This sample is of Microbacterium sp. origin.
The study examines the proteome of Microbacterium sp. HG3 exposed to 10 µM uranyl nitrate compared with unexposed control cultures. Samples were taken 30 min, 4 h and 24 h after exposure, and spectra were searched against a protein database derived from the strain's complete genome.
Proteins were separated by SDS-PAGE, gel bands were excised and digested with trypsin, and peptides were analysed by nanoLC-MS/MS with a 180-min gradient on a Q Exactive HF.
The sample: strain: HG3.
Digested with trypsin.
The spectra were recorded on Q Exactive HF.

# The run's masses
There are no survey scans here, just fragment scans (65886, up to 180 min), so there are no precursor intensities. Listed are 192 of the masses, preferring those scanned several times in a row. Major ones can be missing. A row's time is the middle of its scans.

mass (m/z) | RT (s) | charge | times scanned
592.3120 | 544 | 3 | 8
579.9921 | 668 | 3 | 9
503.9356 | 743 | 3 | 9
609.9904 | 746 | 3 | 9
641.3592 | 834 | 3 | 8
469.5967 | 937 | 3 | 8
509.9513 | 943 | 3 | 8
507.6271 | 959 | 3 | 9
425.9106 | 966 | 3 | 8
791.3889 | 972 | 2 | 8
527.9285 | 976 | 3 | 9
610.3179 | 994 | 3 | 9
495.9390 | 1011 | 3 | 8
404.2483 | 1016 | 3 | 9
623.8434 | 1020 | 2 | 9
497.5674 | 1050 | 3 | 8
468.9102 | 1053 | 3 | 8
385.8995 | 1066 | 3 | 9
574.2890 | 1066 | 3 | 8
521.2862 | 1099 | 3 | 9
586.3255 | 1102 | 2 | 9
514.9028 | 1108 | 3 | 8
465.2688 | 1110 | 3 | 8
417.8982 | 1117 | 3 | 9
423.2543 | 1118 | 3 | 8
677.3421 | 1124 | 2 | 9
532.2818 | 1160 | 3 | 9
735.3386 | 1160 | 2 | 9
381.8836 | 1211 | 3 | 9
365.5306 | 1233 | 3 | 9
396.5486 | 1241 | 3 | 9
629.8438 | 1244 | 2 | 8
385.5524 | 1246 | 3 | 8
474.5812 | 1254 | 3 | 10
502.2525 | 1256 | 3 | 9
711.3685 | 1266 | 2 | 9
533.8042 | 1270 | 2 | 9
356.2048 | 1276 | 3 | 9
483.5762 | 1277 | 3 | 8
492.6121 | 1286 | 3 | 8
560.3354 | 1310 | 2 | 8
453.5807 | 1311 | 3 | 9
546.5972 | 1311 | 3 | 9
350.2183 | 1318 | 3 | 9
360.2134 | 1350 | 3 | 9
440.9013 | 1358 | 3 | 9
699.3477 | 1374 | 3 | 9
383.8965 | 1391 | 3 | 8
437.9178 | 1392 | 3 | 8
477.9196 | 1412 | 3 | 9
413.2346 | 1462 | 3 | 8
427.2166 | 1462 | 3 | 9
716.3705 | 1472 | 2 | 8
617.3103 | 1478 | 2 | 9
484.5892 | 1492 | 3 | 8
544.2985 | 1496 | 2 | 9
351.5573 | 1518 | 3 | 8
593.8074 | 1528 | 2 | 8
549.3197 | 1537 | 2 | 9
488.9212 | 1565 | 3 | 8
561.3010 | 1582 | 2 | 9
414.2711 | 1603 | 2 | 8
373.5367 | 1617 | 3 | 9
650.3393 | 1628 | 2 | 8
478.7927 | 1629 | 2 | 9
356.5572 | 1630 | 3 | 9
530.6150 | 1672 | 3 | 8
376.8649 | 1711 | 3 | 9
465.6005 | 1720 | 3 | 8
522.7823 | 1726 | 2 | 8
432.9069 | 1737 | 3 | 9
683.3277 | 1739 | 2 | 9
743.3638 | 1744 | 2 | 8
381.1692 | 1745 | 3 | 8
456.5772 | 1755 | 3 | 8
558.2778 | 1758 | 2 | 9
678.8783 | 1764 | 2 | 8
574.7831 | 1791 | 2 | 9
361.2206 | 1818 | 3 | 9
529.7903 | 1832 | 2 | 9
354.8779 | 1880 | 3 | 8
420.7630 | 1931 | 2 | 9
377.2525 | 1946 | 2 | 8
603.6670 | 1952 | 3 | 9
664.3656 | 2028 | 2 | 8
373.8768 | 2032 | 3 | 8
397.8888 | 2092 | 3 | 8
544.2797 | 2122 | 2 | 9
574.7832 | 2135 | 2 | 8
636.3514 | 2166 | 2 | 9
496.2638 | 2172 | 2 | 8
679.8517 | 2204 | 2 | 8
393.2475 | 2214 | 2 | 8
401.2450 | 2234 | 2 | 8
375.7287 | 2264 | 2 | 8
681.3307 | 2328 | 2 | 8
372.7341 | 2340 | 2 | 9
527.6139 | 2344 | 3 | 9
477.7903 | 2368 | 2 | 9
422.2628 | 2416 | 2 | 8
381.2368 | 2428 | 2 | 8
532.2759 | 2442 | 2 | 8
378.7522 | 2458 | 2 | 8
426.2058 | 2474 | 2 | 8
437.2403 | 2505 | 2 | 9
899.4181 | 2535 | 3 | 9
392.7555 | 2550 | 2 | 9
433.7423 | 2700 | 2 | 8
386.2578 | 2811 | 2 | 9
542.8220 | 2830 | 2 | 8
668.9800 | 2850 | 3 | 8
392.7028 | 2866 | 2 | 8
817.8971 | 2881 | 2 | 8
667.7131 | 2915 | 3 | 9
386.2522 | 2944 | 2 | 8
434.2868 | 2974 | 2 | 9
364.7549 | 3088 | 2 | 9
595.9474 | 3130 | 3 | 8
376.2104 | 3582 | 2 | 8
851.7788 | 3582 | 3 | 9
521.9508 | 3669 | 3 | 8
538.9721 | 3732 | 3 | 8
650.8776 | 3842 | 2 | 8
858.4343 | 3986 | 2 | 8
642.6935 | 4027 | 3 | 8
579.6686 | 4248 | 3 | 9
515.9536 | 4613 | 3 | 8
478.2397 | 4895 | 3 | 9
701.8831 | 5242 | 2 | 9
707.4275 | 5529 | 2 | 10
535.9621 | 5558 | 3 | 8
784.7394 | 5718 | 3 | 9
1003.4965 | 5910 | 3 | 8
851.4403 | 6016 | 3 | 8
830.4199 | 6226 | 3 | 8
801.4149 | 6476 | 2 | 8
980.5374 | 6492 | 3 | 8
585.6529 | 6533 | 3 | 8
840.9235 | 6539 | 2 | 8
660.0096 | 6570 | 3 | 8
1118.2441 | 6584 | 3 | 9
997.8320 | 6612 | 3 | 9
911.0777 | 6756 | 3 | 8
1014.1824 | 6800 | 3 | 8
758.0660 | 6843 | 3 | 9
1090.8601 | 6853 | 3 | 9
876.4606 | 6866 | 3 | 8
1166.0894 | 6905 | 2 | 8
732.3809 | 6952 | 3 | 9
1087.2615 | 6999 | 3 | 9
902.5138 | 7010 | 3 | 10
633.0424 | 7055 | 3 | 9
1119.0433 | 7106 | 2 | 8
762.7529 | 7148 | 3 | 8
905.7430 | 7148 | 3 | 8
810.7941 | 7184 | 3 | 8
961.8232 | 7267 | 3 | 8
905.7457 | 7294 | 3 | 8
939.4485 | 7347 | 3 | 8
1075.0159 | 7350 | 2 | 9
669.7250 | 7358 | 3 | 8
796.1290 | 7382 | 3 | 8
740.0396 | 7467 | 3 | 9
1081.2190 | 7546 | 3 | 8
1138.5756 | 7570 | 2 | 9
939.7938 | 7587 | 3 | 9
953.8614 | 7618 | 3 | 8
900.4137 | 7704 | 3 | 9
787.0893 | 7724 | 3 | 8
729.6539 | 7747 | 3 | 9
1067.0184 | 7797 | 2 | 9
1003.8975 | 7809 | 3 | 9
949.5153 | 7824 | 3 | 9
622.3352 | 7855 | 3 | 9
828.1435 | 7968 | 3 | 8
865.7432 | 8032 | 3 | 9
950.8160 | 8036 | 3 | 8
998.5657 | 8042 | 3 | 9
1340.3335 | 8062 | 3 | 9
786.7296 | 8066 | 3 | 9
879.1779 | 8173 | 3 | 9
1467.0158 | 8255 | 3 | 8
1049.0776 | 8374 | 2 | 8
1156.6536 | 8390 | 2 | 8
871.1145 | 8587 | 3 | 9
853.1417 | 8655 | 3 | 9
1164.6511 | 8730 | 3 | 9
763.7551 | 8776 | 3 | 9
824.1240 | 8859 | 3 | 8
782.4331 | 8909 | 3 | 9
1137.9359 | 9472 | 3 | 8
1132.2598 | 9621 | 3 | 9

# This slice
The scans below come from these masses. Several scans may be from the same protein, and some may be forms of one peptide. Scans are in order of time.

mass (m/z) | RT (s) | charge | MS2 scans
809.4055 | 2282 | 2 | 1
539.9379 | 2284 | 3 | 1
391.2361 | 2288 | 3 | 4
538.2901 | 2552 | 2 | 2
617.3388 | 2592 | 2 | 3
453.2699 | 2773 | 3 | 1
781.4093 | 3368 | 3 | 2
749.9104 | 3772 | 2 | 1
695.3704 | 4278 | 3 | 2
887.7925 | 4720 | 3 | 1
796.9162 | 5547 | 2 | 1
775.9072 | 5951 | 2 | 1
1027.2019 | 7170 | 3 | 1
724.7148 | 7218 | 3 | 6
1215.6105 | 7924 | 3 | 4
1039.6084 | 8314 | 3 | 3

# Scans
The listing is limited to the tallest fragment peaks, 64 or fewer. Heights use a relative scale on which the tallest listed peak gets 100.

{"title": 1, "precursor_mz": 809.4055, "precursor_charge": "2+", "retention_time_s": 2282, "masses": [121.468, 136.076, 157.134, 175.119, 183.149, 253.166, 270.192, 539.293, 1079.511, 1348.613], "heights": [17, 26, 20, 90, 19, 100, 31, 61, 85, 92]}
Peptide call: LRPGDAVSYGYTYR
Confidence: 60%
Competing matches: anything else - 40%
Peaks accounted for:
* 136.076 = imm. Y
* 175.119 = y1
* 253.166 = b2-NH3
* 270.192 = b2
* 539.293 = b5
* 1079.511 = y9
* 1348.613 = y12

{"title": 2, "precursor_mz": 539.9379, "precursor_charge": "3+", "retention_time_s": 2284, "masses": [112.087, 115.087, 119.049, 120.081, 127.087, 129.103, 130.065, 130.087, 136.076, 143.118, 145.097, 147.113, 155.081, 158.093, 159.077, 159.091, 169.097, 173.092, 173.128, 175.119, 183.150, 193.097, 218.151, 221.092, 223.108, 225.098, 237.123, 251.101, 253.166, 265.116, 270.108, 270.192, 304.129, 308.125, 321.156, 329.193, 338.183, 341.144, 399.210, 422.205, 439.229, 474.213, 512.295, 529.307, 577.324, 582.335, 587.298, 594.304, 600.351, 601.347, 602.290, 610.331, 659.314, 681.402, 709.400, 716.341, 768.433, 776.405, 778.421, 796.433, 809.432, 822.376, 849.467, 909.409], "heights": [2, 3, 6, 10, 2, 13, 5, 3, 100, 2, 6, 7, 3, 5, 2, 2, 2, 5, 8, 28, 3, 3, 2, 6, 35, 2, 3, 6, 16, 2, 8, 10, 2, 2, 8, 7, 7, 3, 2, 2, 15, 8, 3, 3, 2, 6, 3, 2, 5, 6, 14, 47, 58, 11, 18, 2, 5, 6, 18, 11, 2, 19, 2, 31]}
Peptide call: LRPGDAVSYGYTYR
Confidence: 99%
Peaks accounted for:
* 112.087 = imm. R-NH3
* 127.087 = b2-NH3++
* 136.076 = imm. Y
* 155.081 = internal PG
* 158.093 = y1-NH3
* 175.119 = y1
* 193.097 = internal YG-CO
* 221.092 = internal YG
* 223.108 = internal SY-CO
* 237.123 = internal YT-CO
* 251.101 = internal SY
* 253.166 = b2-NH3
* 265.116 = internal YT
* 270.108 = internal PGD
* 270.192 = b2
* 308.125 = internal SYG
* 321.156 = y2-NH3
* 338.183 = y2
* 341.144 = internal PGDA
* 422.205 = y3-NH3
* 439.229 = y3
* 582.335 = a6
* 602.290 = y4
* 610.331 = b6
* 659.314 = y5
* 681.402 = a7
* 709.400 = b7
* 768.433 = a8
* 778.421 = b8-H2O
* 796.433 = b8
* 822.376 = y6
* 909.409 = y7

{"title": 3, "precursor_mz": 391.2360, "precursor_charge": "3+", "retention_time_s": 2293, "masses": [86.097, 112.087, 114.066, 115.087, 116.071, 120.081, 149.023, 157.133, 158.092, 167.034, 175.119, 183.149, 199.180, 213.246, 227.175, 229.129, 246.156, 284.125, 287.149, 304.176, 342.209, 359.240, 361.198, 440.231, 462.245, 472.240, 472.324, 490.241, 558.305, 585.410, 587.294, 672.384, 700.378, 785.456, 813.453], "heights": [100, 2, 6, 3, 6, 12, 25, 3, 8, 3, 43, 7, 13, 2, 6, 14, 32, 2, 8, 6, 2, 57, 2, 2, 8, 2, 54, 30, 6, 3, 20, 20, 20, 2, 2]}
Peptide call: FRGEPLLIAR
Confidence: 99%
Peaks accounted for:
* 86.097 = imm. L/I
* 112.087 = imm. R-NH3
* 120.081 = imm. F
* 158.092 = y1-NH3
* 175.119 = y1
* 199.180 = internal LL-CO
* 227.175 = internal LL
* 229.129 = y2-NH3
* 246.156 = y2
* 284.125 = internal GEP
* 287.149 = b2-NH3
* 304.176 = b2
* 359.240 = y3
* 361.198 = b3
* 462.245 = a4
* 472.324 = y4
* 490.241 = b4
* 585.410 = y5
* 587.294 = b5
* 672.384 = a6
* 700.378 = b6

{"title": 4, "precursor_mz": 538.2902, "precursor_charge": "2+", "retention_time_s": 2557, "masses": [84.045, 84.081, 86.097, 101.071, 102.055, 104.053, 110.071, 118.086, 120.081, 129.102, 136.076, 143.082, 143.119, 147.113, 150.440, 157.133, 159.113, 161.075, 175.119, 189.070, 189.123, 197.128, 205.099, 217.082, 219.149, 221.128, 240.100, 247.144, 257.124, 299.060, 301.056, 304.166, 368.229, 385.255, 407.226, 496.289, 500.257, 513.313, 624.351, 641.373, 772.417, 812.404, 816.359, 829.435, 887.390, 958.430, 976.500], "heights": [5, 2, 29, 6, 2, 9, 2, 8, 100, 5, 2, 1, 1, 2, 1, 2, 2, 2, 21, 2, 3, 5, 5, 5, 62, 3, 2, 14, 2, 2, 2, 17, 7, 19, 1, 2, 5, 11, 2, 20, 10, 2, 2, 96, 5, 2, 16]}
Peptide call: VFGMQQPIR
Confidence: 99%
Peaks accounted for:
* 84.045 = imm. Q-NH3
* 86.097 = imm. L/I
* 101.071 = imm. Q
* 104.053 = imm. M
* 120.081 = imm. F
* 161.075 = internal GM-CO
* 175.119 = y1
* 189.070 = internal GM
* 205.099 = internal FG
* 219.149 = a2
* 247.144 = b2
* 257.124 = internal QQ
* 304.166 = b3
* 368.229 = y3-NH3
* 385.255 = y3
* 496.289 = y4-NH3
* 513.313 = y4
* 624.351 = y5-NH3
* 641.373 = y5
* 772.417 = y6
* 812.404 = y7-NH3
* 829.435 = y7
* 976.500 = y8

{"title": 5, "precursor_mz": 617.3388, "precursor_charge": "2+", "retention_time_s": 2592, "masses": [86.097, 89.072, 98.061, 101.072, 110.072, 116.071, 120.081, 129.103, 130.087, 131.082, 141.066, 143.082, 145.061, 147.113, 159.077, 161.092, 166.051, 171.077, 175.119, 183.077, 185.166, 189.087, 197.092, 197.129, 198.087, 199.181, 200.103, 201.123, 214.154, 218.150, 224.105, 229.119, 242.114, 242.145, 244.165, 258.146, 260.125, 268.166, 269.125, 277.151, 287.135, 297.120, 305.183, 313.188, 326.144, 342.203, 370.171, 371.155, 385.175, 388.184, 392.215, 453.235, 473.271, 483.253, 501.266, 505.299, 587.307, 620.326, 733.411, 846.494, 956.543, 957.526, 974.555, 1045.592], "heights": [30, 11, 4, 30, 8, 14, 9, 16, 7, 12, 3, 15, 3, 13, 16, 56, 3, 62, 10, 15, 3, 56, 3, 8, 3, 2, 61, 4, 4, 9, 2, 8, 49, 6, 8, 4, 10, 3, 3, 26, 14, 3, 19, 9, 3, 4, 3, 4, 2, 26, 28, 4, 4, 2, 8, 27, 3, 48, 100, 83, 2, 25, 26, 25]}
Peptide call: TSAQIIDLSSAK
Confidence: 99%
Peaks accounted for:
* 86.097 = imm. L/I
* 101.072 = imm. Q
* 129.103 = y1-H2O
* 130.087 = y1-NH3
* 131.082 = internal SA-CO
* 141.066 = internal SA-H2O
* 147.113 = y1
* 159.077 = internal SA
* 161.092 = a2
* 171.077 = b2-H2O
* 189.087 = b2
* 200.103 = internal AQ
* 201.123 = y2-NH3
* 218.150 = y2
* 229.119 = internal ID
* 242.114 = b3-H2O
* 260.125 = b3
* 269.125 = internal SAQ-H2O
* 287.135 = internal SAQ
* 305.183 = y3
* 313.188 = internal AQI
* 342.203 = internal IID
* 370.171 = b4-H2O
* 371.155 = b4-NH3
* 388.184 = b4
* 392.215 = y4
* 473.271 = a5
* 483.253 = b5-H2O
* 501.266 = b5
* 505.299 = y5
* 620.326 = y6
* 733.411 = y7
* 846.494 = y8
* 956.543 = y9-H2O
* 957.526 = y9-NH3
* 974.555 = y9
* 1045.592 = y10

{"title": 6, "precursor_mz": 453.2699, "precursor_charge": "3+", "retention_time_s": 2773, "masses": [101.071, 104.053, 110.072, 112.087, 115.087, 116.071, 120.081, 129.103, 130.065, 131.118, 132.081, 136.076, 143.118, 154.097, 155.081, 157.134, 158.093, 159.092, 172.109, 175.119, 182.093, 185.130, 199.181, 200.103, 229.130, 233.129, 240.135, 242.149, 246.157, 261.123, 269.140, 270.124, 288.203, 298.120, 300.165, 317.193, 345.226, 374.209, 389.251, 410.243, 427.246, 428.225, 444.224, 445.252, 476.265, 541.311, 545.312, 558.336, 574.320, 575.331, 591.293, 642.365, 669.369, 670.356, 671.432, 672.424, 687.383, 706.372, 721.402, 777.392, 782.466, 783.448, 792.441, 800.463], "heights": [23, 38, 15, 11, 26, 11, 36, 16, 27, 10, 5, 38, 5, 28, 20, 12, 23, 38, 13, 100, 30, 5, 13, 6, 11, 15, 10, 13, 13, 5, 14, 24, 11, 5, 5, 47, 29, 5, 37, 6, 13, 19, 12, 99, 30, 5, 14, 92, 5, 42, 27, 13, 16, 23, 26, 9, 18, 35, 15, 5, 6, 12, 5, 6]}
Peptide call: QKGLPYLLQAAR
Confidence: 99%
Peaks accounted for:
* 101.071 = a1
* 112.087 = imm. R-NH3
* 120.081 = b2-H2O++
* 136.076 = imm. Y
* 158.093 = y1-NH3
* 172.109 = internal QA-CO
* 175.119 = y1
* 200.103 = internal QA
* 229.130 = y2-NH3
* 233.129 = internal PY-CO
* 240.135 = b2-NH3
* 242.149 = internal LQ
* 246.157 = y2
* 261.123 = internal PY
* 300.165 = y3-NH3
* 317.193 = y3
* 374.209 = internal LPY
* 410.243 = b4-NH3
* 428.225 = y4-NH3
* 445.252 = y4
* 541.311 = y5-NH3
* 558.336 = y5
* 669.369 = b6-H2O
* 670.356 = b6-NH3
* 687.383 = b6
* 782.466 = b7-H2O
* 783.448 = b7-NH3
* 800.463 = b7

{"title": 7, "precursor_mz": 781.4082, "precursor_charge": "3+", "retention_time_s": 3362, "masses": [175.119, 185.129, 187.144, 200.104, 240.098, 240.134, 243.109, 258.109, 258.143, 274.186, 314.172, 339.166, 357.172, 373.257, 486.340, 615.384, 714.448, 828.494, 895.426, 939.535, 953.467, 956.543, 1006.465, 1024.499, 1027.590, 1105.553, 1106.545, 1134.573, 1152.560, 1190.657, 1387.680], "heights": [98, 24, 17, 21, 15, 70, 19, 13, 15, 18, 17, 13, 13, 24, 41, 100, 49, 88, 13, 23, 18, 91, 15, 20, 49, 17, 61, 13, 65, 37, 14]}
Peptide call: GTVVLDHSGSAQYAQNVEIVVR
Confidence: 99%
Peaks accounted for:
* 175.119 = y1
* 200.104 = internal AQ
* 240.134 = b3-H2O
* 243.109 = internal QN
* 258.143 = b3
* 274.186 = y2
* 373.257 = y3
* 486.340 = y4
* 615.384 = y5
* 714.448 = y6
* 828.494 = y7
* 939.535 = y8-NH3
* 953.467 = b10
* 956.543 = y8
* 1024.499 = b11
* 1027.590 = y9
* 1134.573 = b12-H2O
* 1152.560 = b12
* 1190.657 = y10

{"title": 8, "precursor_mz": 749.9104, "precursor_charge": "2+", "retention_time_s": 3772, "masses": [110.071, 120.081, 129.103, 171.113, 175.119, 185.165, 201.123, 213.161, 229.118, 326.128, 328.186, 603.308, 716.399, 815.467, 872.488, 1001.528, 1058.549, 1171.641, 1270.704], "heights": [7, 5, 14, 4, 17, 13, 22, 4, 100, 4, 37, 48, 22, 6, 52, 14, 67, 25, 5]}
Peptide call: VEVLGEGVIPETTR
Confidence: 75%
Competing matches: VEVLGEGVLPETTR - 25%
The sequence fits with Ile and with Leu.
Peaks accounted for, taking the likeliest candidate:
* 171.113 = internal LG
* 175.119 = y1
* 185.165 = internal VL-CO
* 201.123 = a2
* 213.161 = internal VL
* 229.118 = b2
* 328.186 = b3
* 603.308 = y5
* 716.399 = y6
* 815.467 = y7
* 872.488 = y8
* 1001.528 = y9
* 1058.549 = y10
* 1171.641 = y11
* 1270.704 = y12

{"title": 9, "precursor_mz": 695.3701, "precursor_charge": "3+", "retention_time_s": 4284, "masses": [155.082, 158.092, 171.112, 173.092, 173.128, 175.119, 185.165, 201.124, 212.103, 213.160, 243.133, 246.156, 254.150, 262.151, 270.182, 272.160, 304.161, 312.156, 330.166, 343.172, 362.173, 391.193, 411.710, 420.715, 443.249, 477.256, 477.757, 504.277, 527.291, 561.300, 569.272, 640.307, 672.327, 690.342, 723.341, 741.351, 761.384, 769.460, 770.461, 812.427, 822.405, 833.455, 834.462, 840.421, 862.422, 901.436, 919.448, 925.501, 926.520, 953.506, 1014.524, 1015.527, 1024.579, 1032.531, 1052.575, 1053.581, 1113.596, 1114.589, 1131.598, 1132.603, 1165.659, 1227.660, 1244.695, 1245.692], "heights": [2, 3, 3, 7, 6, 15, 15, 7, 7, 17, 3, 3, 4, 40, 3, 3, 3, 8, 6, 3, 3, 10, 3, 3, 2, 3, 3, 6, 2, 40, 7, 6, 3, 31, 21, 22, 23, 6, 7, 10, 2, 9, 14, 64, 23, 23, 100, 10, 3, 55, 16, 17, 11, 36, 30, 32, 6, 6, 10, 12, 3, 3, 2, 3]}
Peptide call: ARDPEATVLVLGTAEGLESR
Confidence: 99%
Peaks accounted for:
* 155.082 = internal AT-H2O
* 158.092 = y1-NH3
* 171.112 = internal LG
* 173.092 = internal AT
* 173.128 = internal TV-CO
* 175.119 = y1
* 185.165 = internal VL-CO
* 201.124 = internal TV
* 212.103 = b4-NH3++
* 213.160 = internal VL
* 243.133 = internal LE
* 254.150 = internal ATV-H2O
* 262.151 = y2
* 270.182 = internal VLG
* 272.160 = internal ATV
* 312.156 = internal LES-H2O
* 330.166 = internal LES
* 343.172 = b3
* 362.173 = b7-H2O++
* 391.193 = y3
* 411.710 = b8-H2O++
* 420.715 = b8++
* 477.256 = b9++
* 477.757 = b9++ M+1
* 504.277 = y4
* 561.300 = y5
* 569.272 = b5
* 640.307 = b6
* 672.327 = y6-H2O
* 690.342 = y6
* 723.341 = b7-H2O
* 741.351 = b7
* 761.384 = y7
* 812.427 = a8
* 822.405 = b8-H2O
* 840.421 = b8
* 862.422 = y8
* 901.436 = y9-H2O
* 919.448 = y9
* 953.506 = b9
* 1014.524 = y10-H2O
* 1015.527 = y10-H2O M+1
* 1024.579 = a10
* 1032.531 = y10
* 1052.575 = b10
* 1053.581 = b10 M+1
* 1113.596 = y11-H2O
* 1131.598 = y11
* 1132.603 = y11 M+1
* 1165.659 = b11
* 1227.660 = y12-NH3
* 1244.695 = y12
* 1245.692 = y12 M+1

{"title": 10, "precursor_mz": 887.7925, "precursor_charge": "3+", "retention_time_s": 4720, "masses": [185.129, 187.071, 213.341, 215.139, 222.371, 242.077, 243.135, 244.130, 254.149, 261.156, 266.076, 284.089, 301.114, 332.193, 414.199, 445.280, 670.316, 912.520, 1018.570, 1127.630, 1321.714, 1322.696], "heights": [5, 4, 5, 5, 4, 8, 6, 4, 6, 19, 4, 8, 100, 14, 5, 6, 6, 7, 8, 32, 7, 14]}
Peptide call: NGEIEETGVAAGVLGHPATGVAWLANK
Confidence: 90%
Peaks accounted for:
* 185.129 = internal LA
* 187.071 = internal GE
* 215.139 = internal EI-CO
* 243.135 = internal EI
* 244.130 = y2-NH3
* 261.156 = y2
* 284.089 = b3-NH3
* 301.114 = b3
* 332.193 = y3
* 414.199 = b4
* 445.280 = y4
* 1127.630 = y11
* 1321.714 = y13

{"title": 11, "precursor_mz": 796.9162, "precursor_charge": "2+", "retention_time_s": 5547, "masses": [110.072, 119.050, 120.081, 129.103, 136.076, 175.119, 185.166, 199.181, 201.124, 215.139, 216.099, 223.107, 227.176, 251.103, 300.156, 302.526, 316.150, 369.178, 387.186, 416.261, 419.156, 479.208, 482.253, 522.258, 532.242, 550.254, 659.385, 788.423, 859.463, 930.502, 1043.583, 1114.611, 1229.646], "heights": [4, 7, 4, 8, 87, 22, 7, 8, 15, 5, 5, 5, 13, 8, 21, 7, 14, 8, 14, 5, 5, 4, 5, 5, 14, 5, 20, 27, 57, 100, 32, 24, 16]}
Peptide call: YSLDAIAAEATAAVAR
Confidence: 99%
Peaks accounted for:
* 136.076 = imm. Y
* 175.119 = y1
* 201.124 = internal SL
* 223.107 = a2
* 251.103 = b2
* 300.156 = internal LDA
* 316.150 = internal SLD
* 387.186 = internal SLDA
* 416.261 = y4
* 479.208 = b4
* 522.258 = a5
* 532.242 = b5-H2O
* 550.254 = b5
* 659.385 = y7
* 788.423 = y8
* 859.463 = y9
* 930.502 = y10
* 1043.583 = y11
* 1114.611 = y12
* 1229.646 = y13

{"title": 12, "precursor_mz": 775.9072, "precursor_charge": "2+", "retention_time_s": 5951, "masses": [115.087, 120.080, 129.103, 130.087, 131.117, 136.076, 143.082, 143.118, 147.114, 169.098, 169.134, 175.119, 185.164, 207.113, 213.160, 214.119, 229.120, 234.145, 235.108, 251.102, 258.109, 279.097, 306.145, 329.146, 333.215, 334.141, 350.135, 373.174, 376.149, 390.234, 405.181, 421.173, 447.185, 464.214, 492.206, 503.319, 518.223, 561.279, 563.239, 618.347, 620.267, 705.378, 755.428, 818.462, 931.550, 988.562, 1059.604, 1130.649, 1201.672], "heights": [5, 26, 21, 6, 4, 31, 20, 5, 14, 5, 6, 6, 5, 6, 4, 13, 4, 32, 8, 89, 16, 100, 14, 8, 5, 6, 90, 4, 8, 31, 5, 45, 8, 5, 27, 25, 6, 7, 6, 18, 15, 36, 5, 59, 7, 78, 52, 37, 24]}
Peptide call: DYAAAAGILSDLGVSK
Confidence: 99%
Peaks accounted for:
* 115.087 = internal AA-CO
* 129.103 = y1-H2O
* 130.087 = y1-NH3
* 136.076 = imm. Y
* 143.082 = internal AA
* 147.114 = y1
* 207.113 = internal YA-CO
* 214.119 = internal AAA
* 229.120 = internal DL
* 234.145 = y2
* 235.108 = internal YA
* 251.102 = a2
* 279.097 = b2
* 306.145 = internal YAA
* 333.215 = y3
* 350.135 = b3
* 373.174 = internal SDLG
* 390.234 = y4
* 421.173 = b4
* 464.214 = a5
* 492.206 = b5
* 503.319 = y5
* 563.239 = b6
* 618.347 = y6
* 620.267 = b7
* 705.378 = y7
* 818.462 = y8
* 931.550 = y9
* 988.562 = y10
* 1059.604 = y11
* 1130.649 = y12
* 1201.672 = y13

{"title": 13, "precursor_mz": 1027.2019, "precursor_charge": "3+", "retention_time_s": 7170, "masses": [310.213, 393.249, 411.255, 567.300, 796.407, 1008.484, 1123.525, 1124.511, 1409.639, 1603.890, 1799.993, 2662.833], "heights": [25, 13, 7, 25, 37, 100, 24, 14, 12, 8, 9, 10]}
Peptide call: DGVPVITIEQLIAHLNEIDPDGATPSAHR isolated at M+1
Confidence: 55%
Competing matches: anything else - 45%
Peaks accounted for:
* 310.213 = internal PVI
* 567.300 = y5
* 796.407 = y8
* 1008.484 = y10
* 1123.525 = y11

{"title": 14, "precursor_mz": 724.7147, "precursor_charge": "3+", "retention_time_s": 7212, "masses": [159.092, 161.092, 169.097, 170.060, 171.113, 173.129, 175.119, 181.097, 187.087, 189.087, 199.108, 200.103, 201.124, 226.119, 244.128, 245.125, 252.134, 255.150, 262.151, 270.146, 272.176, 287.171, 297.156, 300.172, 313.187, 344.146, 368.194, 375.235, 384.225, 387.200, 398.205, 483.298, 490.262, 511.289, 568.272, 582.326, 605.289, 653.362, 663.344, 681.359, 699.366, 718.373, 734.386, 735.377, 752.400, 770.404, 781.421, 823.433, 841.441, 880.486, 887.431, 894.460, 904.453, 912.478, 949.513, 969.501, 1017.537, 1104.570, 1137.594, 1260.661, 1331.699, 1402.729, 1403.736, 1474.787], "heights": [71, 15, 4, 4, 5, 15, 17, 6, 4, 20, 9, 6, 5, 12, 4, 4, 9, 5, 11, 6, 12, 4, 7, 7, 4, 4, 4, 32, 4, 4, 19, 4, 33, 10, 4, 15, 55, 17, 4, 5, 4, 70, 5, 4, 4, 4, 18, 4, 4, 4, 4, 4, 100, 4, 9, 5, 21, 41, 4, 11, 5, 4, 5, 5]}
Peptide call: STPTAQLAAAGVSIWLDDLSR
Confidence: 99%
Peaks accounted for:
* 159.092 = imm. W
* 161.092 = a2
* 171.113 = internal TP-CO
* 173.129 = internal SI-CO
* 175.119 = y1
* 181.097 = internal TP-H2O
* 189.087 = b2
* 199.108 = internal TP
* 200.103 = internal AQ
* 201.124 = internal SI
* 226.119 = internal GVS-H2O
* 244.128 = internal GVS
* 245.125 = y2-NH3
* 252.134 = internal PTA-H2O
* 262.151 = y2
* 270.146 = internal PTA
* 272.176 = internal IW-CO
* 300.172 = internal IW
* 313.187 = internal AQL
* 344.146 = internal LDD
* 375.235 = y3
* 384.225 = internal AQLA
* 387.200 = internal SIW
* 398.205 = internal PTAQ
* 490.262 = y4
* 511.289 = internal PTAQL
* 568.272 = b6-H2O
* 582.326 = internal PTAQLA
* 605.289 = y5
* 681.359 = b7-H2O
* 699.366 = b7
* 718.373 = y6
* 752.400 = b8-H2O
* 770.404 = b8
* 823.433 = b9-H2O
* 841.441 = b9
* 887.431 = y7-NH3
* 904.453 = y7
* 912.478 = b10
* 969.501 = b11
* 1017.537 = y8
* 1104.570 = y9
* 1137.594 = b13-H2O
* 1260.661 = y11
* 1331.699 = y12
* 1402.729 = y13
* 1403.736 = y13 M+1

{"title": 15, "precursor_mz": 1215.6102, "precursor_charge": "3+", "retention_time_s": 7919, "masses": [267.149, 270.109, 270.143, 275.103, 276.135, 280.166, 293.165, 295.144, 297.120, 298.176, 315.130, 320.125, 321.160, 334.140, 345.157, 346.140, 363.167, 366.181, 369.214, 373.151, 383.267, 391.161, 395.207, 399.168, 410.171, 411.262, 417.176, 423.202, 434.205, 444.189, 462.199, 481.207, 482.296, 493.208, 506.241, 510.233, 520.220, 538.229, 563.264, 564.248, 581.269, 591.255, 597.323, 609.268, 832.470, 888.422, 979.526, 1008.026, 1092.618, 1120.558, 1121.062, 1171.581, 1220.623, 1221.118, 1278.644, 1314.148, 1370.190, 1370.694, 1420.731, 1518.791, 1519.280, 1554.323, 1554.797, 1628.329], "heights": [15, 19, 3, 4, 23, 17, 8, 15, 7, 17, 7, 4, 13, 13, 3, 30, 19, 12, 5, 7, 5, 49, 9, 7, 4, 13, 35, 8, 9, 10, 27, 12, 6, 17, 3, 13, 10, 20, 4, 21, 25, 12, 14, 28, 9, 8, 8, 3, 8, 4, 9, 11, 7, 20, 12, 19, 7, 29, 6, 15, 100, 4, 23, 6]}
Peptide call: DGAFFAPTVLADVTPEMNVYREELFGPAAVVYR
Confidence: 90%
Peaks accounted for:
* 270.143 = internal APT
* 276.135 = internal GAF
* 280.166 = internal PTV-H2O
* 298.176 = internal PTV
* 321.160 = y2-NH3
* 345.157 = internal MNV
* 363.167 = a4
* 366.181 = internal AFF
* 369.214 = internal APTV
* 373.151 = b4-H2O
* 391.161 = b4
* 411.262 = internal PTVL
* 423.202 = internal GAFF
* 482.296 = internal PTVLA
* 510.233 = a5
* 520.220 = b5-H2O
* 538.229 = b5
* 581.269 = a6
* 591.255 = b6-H2O
* 597.323 = internal PTVLAD
* 609.268 = b6
* 832.470 = y8
* 888.422 = b9-H2O
* 979.526 = y9
* 1092.618 = y10
* 1120.558 = y19++
* 1121.062 = y19++ M+1
* 1220.623 = y21++
* 1370.190 = y24++
* 1518.791 = y27++
* 1554.323 = y28++

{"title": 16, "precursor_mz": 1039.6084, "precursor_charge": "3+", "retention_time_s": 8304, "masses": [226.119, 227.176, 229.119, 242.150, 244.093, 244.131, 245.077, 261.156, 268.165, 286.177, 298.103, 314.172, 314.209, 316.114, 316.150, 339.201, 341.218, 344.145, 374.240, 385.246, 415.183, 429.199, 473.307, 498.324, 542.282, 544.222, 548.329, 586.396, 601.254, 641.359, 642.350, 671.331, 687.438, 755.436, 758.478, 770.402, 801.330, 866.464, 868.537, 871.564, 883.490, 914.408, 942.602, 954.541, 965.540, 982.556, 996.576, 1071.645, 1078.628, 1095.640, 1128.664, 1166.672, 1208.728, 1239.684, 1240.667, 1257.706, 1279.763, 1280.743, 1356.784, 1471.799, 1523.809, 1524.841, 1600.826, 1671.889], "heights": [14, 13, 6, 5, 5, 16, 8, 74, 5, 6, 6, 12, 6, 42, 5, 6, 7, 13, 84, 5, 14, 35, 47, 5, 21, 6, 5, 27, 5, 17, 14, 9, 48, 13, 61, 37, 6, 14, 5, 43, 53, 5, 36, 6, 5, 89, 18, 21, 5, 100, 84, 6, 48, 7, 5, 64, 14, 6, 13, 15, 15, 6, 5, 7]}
Peptide call: no peptide assigned

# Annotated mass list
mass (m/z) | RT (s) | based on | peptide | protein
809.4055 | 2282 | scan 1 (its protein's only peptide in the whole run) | LRPGDAVSYGYTYR (uncertain) | Alanine racemase C-terminal domain-containing protein (A0A4Y4B9J8), if the peptide is right (rests on one peptide)
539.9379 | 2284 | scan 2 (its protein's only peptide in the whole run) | LRPGDAVSYGYTYR | Alanine racemase C-terminal domain-containing protein (A0A4Y4B9J8) (rests on one peptide)
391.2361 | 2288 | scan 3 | FRGEPLLIAR | -
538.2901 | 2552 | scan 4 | VFGMQQPIR | -
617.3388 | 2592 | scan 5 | TSAQIIDLSSAK | -
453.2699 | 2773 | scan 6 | QKGLPYLLQAAR | glgA
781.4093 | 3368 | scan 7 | GTVVLDHSGSAQYAQNVEIVVR | -
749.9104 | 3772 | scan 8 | VEVLGEGVIPETTR (I or L uncertain) | rsmG
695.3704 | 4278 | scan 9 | ARDPEATVLVLGTAEGLESR | -
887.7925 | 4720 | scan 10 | NGEIEETGVAAGVLGHPATGVAWLANK | Fumarylacetoacetate hydrolase family protein (A0ACD4B9J6)
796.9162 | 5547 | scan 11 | YSLDAIAAEATAAVAR | -
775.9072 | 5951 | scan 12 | DYAAAAGILSDLGVSK | Bifunctional 3,4-dihydroxy-2-butanone-4-phosphate synthase/GTP cyclohydrolase II (A0ACD4B2Z0)
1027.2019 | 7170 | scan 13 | DGVPVITIEQLIAHLNEIDPDGATPSAHR isolated at M+1 (uncertain) | Bifunctional 3,4-dihydroxy-2-butanone-4-phosphate synthase/GTP cyclohydrolase II (A0ACD4B2Z0), if the peptide is right
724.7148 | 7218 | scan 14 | STPTAQLAAAGVSIWLDDLSR | tal
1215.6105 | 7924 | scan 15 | DGAFFAPTVLADVTPEMNVYREELFGPAAVVYR | -
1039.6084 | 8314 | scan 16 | unknown | -